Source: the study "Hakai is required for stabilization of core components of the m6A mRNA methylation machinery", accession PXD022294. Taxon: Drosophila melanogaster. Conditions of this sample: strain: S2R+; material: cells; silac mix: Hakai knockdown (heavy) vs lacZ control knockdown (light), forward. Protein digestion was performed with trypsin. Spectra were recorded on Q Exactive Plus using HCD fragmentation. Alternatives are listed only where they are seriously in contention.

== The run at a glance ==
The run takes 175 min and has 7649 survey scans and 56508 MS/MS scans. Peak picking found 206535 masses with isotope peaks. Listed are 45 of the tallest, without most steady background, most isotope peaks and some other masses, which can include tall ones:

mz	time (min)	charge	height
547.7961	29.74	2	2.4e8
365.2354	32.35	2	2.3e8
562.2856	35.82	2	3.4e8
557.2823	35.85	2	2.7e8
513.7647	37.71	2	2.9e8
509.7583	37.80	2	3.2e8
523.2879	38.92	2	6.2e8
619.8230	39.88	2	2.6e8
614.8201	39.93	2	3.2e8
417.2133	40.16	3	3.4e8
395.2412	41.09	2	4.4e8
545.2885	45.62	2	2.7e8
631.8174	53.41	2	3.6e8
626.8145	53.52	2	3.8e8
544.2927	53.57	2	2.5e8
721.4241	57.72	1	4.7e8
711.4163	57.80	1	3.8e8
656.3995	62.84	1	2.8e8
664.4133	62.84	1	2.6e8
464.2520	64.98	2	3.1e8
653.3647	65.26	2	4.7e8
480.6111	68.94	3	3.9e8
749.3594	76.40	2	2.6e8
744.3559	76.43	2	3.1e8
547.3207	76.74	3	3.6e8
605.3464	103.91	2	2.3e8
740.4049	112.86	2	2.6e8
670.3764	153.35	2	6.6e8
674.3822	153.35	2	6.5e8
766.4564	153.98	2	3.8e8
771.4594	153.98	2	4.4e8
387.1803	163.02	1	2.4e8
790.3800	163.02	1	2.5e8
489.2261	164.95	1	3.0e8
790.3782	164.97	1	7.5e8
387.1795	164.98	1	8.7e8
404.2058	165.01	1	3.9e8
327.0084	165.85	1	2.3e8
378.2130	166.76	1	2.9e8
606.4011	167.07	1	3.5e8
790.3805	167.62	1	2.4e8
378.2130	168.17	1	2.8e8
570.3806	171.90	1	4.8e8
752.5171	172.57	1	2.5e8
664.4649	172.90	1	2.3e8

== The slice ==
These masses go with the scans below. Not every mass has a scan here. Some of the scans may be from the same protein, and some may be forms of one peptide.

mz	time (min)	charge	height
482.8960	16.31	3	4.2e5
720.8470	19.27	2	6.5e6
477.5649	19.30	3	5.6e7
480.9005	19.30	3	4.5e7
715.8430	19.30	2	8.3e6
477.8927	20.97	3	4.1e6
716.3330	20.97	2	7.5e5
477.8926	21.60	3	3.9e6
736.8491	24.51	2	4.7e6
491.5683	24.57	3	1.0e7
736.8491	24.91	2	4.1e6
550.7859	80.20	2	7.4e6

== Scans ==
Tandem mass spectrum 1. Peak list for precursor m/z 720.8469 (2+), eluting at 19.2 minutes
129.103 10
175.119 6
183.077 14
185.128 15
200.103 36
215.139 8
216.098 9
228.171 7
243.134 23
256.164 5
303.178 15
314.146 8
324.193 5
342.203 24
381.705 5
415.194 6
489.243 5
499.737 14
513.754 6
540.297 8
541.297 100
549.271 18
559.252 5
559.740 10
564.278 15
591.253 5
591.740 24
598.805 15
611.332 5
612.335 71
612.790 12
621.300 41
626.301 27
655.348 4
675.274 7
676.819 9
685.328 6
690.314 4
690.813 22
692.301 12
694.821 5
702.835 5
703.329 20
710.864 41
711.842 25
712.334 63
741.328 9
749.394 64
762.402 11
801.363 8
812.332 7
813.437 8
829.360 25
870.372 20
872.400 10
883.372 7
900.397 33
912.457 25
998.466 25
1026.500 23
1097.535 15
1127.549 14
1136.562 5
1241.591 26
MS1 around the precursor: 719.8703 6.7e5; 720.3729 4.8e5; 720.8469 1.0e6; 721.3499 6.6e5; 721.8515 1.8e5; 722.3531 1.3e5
Explained peaks:
- 185.13: y1 +R(+10)
- 256.16: y2 +A
- 541.30: y5 +PTS
- 612.34: y6 +A
- 749.39: y7 +H
- 912.46: y8 +Y
- 1026.50: y9 +N
- 513.75: y9++
- 1127.55: y10 +T
- 564.28: y10++
- 1241.59: y11 +N
- 621.30: y11++
- 685.33: y12++ +Q
- 200.10: b2 +AQ
- 314.15: b3 +N
- 415.19: b4 +T
- 692.30: b6 +NY
- 829.36: b7 +H
- 900.40: b8 +A
- 612.79: y11-NH3++
- 676.82: y12-NH3++
- 183.08: b2-NH3
- 675.27: b6-NH3
- 812.33: b7-NH3
- 883.37: b8-NH3
- 801.36: a7
- 872.40: a8
- 711.84: prec-H2O++
- 712.33: prec-NH3++
- 216.10: NT internal
Candidates, best first:
1) AQNTNYHAPTSAR(+10) (0.99)

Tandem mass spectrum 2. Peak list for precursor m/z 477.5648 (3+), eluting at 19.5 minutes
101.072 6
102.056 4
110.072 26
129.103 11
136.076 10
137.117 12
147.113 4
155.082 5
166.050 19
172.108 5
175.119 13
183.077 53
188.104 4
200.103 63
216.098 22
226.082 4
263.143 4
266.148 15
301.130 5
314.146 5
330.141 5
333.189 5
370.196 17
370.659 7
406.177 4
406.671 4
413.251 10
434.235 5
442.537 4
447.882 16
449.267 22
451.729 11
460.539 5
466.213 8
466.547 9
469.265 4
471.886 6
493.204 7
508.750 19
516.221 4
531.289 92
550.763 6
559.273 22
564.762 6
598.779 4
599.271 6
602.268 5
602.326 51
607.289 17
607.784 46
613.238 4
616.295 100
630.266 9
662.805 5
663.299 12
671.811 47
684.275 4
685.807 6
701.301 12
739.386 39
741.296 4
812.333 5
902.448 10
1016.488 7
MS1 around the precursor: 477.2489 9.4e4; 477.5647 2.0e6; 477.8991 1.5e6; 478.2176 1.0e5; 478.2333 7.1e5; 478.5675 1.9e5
Compared with scan 1, this peptide measures about 10.01 Da lighter. The peaks in common include that scan's b2 and b3. Moved by the same mass: scan 1's y1 to 175.12, y5 to 531.29, y6 to 602.33, y7 to 739.39, y8 to 902.45.
Explained peaks:
- 175.12: y1 +R
- 333.19: y3 +SA
- 434.24: y4 +T
- 531.29: y5 +P
- 266.15: y5++
- 602.33: y6 +A
- 739.39: y7 +H
- 370.20: y7++
- 902.45: y8 +Y
- 451.73: y8++
- 1016.49: y9 +N
- 508.75: y9++
- 559.27: y10++ +T
- 616.30: y11++ +N
- 200.10: b2 +AQ
- 314.15: b3 +N
- 550.76: y10-NH3++
- 607.29: y11-H2O++
- 607.78: y11-NH3++
- 671.81: y12-NH3++
- 183.08: b2-NH3
- 812.33: b7-NH3
- 406.18: b7-H2O++
- 406.67: b7-NH3++
- 172.11: a2
- 471.89: prec-NH3+++
- 188.10: NT-CO internal
- 216.10: NT internal
- 301.13: YH internal
- 330.14: NTN internal
- 493.20: NTNY internal
- 516.22: TNYH internal
- 101.07: immonium Q
- 110.07: immonium H
- 136.08: immonium Y
Candidates, best first:
1) AQNTNYHAPTSAR (0.99)

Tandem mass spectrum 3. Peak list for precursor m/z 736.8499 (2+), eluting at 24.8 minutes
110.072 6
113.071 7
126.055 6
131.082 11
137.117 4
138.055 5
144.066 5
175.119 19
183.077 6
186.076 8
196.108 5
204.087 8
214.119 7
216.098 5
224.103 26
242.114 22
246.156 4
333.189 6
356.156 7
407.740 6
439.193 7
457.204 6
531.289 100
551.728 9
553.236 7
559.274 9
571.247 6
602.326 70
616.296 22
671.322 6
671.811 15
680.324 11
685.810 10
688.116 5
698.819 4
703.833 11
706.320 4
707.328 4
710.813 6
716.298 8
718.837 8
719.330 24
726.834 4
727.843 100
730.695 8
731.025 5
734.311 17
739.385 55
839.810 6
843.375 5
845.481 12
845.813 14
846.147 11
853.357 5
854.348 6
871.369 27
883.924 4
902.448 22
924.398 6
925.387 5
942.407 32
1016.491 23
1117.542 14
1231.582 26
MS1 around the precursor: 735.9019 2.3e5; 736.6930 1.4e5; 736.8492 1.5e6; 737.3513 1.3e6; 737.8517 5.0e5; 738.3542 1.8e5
Against scan 2, the neutral mass is about 42.01 Da heavier. Shared peaks include scan 2's y3, y5, y6, y7, y8, y9, y10++ and y11++. Shifted by that mass: scan 2's b2 to 242.11, b3 to 356.16.
Explained peaks:
- 175.12: y1 +R
- 246.16: y2 +A
- 333.19: y3 +S
- 531.29: y5 +PT
- 602.33: y6 +A
- 739.39: y7 +H
- 902.45: y8 +Y
- 1016.49: y9 +N
- 1117.54: y10 +T
- 559.27: y10++
- 1231.58: y11 +N
- 616.30: y11++
- 680.32: y12++ +Q
- 242.11: b2 +(ac)-AQ
- 356.16: b3 +N
- 457.20: b4 +T
- 571.25: b5 +N
- 734.31: b6 +Y
- 871.37: b7 +H
- 942.41: b8 +A
- 671.32: y12-H2O++
- 671.81: y12-NH3++
- 224.10: b2-H2O
- 439.19: b4-H2O
- 553.24: b5-H2O
- 716.30: b6-H2O
- 853.36: b7-H2O
- 854.35: b7-NH3
- 924.40: b8-H2O
- 925.39: b8-NH3
- 214.12: a2
- 706.32: a6
- 843.38: a7
- 727.84: prec-H2O++
- 216.10: NT internal
- 110.07: immonium H
Candidates, best first:
1) (ac)-AQNTNYHAPTSAR (0.90)

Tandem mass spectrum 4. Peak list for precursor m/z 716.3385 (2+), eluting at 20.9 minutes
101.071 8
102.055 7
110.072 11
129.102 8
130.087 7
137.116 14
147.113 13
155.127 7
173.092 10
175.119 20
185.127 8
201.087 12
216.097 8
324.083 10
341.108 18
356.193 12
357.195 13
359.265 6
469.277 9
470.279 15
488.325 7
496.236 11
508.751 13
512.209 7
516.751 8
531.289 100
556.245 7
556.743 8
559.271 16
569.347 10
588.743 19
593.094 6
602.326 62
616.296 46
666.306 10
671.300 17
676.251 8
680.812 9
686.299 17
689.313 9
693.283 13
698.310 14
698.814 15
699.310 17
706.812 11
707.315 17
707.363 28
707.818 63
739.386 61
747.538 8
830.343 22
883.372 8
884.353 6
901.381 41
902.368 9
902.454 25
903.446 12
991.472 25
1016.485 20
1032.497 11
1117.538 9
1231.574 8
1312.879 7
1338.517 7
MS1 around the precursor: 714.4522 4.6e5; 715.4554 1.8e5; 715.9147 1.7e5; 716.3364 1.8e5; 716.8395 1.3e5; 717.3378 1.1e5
Relative to scan 2, this peptide measures about 0.99 Da heavier. The peaks in common include scan 2's y5, y6, y7, y8, y9, y9++, y10++ and y11++. Moved by the same mass: scan 2's b2 to 201.09.
Explained peaks:
- 175.12: y1 +R
- 531.29: y5
- 602.33: y6 +A
- 739.39: y7 +H
- 902.45: y8 +Y
- 1016.49: y9 +N
- 508.75: y9++
- 1117.54: y10 +T
- 559.27: y10++
- 1231.57: y11 +N
- 616.30: y11++
- 680.81: y12++ +Q(deam)
- 201.09: b2 +AQ(deam)
- 693.28: b6
- 830.34: b7 +H
- 901.38: b8 +A
- 512.21: b5-H2O
- 676.25: b6-NH3
- 883.37: b8-H2O
- 884.35: b8-NH3
- 173.09: a2
- 707.82: prec-NH3++
- 216.10: NT internal
- 110.07: immonium H
Candidates, best first:
1) AQ(deam)NTNYHAPTSAR (0.99)

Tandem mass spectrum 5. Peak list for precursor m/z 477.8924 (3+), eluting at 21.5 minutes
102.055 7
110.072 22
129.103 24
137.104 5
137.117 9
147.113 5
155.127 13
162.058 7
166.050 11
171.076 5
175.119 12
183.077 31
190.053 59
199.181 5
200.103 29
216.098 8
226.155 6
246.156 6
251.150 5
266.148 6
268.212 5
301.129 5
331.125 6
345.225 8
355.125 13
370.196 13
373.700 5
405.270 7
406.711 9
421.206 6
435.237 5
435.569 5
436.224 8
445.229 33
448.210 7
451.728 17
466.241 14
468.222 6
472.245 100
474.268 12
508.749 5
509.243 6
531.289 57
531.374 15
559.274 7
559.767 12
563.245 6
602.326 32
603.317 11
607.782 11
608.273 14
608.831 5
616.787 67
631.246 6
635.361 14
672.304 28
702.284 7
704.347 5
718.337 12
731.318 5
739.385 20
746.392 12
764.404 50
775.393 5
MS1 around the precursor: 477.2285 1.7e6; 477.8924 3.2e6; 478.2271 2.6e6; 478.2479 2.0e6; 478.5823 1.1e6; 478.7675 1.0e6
Same neutral mass as scan 4, at another charge. A modification may sit on another residue here, which would move the fragments between the two sites. Shared peaks include that scan's y1, y5, y6 and y7.
Explained peaks:
- 175.12: y1 +R
- 246.16: y2 +A
- 531.29: y5 +PTS
- 266.15: y5++
- 602.33: y6 +A
- 739.39: y7 +H
- 370.20: y7++
- 451.73: y8++ +Y
- 509.24: y9++ +N(deam)
- 559.77: y10++ +T
- 616.79: y11++ +N
- 200.10: b2 +AQ
- 607.78: y11-H2O++
- 608.27: y11-NH3++
- 672.30: y12-NH3++
- 183.08: b2-NH3
- 331.13: NTN(deam) internal
- 110.07: immonium H
Candidates, best first:
1) AQNTN(deam)YHAPTSAR (0.55)
2) AQN(deam)TNYHAPTSAR (0.40)
The site of the modification is ambiguous.

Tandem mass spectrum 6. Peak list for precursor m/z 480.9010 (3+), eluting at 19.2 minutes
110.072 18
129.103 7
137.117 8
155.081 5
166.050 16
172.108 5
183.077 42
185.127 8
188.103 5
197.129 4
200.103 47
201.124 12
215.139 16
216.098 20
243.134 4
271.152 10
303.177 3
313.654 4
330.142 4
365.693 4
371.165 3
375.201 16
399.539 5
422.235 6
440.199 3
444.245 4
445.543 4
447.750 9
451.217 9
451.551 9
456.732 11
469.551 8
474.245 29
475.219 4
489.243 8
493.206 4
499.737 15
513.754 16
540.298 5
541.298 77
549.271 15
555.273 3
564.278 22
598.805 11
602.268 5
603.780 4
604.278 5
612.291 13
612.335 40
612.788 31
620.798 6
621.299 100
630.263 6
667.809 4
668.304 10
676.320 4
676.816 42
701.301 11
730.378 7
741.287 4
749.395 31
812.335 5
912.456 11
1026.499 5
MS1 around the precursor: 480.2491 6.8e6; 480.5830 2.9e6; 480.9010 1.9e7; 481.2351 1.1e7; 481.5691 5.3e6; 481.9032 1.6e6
The same neutral mass as scan 1, at another charge and at about the same time. The peaks in common include that scan's y5, y6, y7, y8, y9, y9++, y10++ and y11++.
Explained peaks:
- 185.13: y1 +R(+10)
- 444.25: y4 +TSA
- 541.30: y5 +P
- 271.15: y5++
- 612.34: y6 +A
- 749.40: y7 +H
- 375.20: y7++
- 912.46: y8 +Y
- 456.73: y8++
- 1026.50: y9 +N
- 513.75: y9++
- 564.28: y10++ +T
- 621.30: y11++ +N
- 200.10: b2 +AQ
- 555.27: y10-H2O++
- 612.29: y11-H2O++
- 612.79: y11-NH3++
- 676.32: y12-H2O++
- 676.82: y12-NH3++
- 183.08: b2-NH3
- 812.34: b7-NH3
- 172.11: a2
- 188.10: NT-CO internal
- 216.10: NT internal
- 330.14: NTN internal
- 493.21: NTNY internal
- 110.07: immonium H
Candidates, best first:
1) AQNTNYHAPTSAR(+10) (0.99)

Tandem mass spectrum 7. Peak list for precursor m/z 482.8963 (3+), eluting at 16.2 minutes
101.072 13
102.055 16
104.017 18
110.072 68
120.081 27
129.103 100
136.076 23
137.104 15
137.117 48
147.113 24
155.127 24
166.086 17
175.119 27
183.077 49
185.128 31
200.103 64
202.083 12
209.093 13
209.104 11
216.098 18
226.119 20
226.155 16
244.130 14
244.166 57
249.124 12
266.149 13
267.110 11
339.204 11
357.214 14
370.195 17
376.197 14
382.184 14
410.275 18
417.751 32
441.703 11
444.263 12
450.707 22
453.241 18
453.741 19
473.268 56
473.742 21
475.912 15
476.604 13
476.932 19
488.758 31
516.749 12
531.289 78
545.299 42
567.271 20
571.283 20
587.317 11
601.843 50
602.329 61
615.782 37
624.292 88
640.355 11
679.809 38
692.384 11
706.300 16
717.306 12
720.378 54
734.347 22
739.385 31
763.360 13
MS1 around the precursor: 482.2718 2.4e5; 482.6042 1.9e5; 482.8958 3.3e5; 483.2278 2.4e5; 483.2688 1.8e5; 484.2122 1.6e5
Explained peaks: no ion series assigned
Candidates, best first: unidentified

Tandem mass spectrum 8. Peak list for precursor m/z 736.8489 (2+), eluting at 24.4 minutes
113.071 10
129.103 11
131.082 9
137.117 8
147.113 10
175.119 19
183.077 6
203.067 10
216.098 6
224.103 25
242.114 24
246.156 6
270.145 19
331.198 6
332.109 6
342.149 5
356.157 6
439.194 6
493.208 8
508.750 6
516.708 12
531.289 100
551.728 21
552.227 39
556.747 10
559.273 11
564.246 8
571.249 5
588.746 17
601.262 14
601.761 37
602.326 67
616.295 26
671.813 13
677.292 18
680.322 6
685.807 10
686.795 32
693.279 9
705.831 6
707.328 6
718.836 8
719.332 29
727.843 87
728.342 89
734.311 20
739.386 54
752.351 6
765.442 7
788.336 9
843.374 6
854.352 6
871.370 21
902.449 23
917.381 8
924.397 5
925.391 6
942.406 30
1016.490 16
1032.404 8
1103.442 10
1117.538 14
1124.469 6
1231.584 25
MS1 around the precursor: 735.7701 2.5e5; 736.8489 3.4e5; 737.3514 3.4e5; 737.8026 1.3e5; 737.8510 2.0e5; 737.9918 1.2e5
Same precursor as scan 3 and at about the same time. Recurring here: that scan's y7, y8, y9, y10, y10++, y11, y11++ and y12++.
Explained peaks:
- 175.12: y1 +R
- 246.16: y2 +A
- 531.29: y5 +PTS
- 602.33: y6 +A
- 739.39: y7 +H
- 902.45: y8 +Y
- 1016.49: y9 +N
- 508.75: y9++
- 1117.54: y10 +T
- 559.27: y10++
- 1231.58: y11 +N
- 616.30: y11++
- 680.32: y12++ +Q
- 242.11: b2 +(ac)-AQ
- 356.16: b3 +N
- 571.25: b5 +TN
- 734.31: b6 +Y
- 871.37: b7 +H
- 942.41: b8 +A
- 671.81: y12-NH3++
- 224.10: b2-H2O
- 439.19: b4-H2O
- 854.35: b7-NH3
- 924.40: b8-H2O
- 843.37: a7
- 727.84: prec-H2O++
- 728.34: prec-NH3++
- 216.10: NT internal
- 270.15: APT internal
- 493.21: NTNY internal
Candidates, best first:
1) (ac)-AQNTNYHAPTSAR (0.85)

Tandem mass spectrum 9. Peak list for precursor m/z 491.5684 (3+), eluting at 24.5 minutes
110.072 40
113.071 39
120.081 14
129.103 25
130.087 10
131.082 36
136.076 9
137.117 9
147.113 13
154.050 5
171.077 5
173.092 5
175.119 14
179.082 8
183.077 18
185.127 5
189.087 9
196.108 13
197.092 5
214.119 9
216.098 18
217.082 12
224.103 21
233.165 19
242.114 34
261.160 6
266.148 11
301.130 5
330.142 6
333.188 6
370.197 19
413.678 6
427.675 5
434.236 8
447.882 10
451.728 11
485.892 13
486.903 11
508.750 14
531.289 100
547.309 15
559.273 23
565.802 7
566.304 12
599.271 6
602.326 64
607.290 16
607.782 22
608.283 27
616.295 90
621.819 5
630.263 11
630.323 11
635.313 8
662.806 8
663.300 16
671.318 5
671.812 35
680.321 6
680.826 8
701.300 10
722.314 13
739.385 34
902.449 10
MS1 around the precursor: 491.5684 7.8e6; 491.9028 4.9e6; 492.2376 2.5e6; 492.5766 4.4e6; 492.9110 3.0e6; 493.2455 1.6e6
Same neutral mass as scan 8, at another charge and at about the same time. The peaks in common include that scan's y5, y6, y7, y8, y9++, y10++, y11++ and y12++.
Explained peaks:
- 175.12: y1 +R
- 333.19: y3 +SA
- 434.24: y4 +T
- 531.29: y5 +P
- 266.15: y5++
- 602.33: y6 +A
- 739.39: y7 +H
- 370.20: y7++
- 902.45: y8 +Y
- 451.73: y8++
- 508.75: y9++ +N
- 559.27: y10++ +T
- 616.30: y11++ +N
- 680.32: y12++ +Q
- 242.11: b2 +(ac)-AQ
- 607.29: y11-H2O++
- 607.78: y11-NH3++
- 671.32: y12-H2O++
- 671.81: y12-NH3++
- 224.10: b2-H2O
- 427.68: b7-NH3++
- 214.12: a2
- 485.89: prec-NH3+++
- 171.08: TS-H2O internal
- 189.09: TS internal
- 216.10: NT internal
- 301.13: YH internal
- 330.14: NTN internal
- 110.07: immonium H
- 136.08: immonium Y
- 608.28: y11-NH3++ M+1
- 680.83: y12++ M+1
Candidates, best first:
1) (ac)-AQNTNYHAPTSAR (0.80)

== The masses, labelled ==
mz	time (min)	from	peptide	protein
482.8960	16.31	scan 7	unassigned	-
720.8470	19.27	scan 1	AQNTNYHAPTSAR(+10)	Rop
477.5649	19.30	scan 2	AQNTNYHAPTSAR	Rop
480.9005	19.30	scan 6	AQNTNYHAPTSAR(+10)	Rop
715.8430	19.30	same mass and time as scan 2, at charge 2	AQNTNYHAPTSAR	Rop
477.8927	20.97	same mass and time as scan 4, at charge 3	AQ(deam)NTNYHAPTSAR	Rop
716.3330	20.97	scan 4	AQ(deam)NTNYHAPTSAR	Rop
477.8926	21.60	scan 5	AQNTN(deam)YHAPTSAR (site uncertain)	Rop
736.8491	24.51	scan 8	(ac)-AQNTNYHAPTSAR	Rop
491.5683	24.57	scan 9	(ac)-AQNTNYHAPTSAR (uncertain)	Rop, if the peptide is right
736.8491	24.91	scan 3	(ac)-AQNTNYHAPTSAR	Rop
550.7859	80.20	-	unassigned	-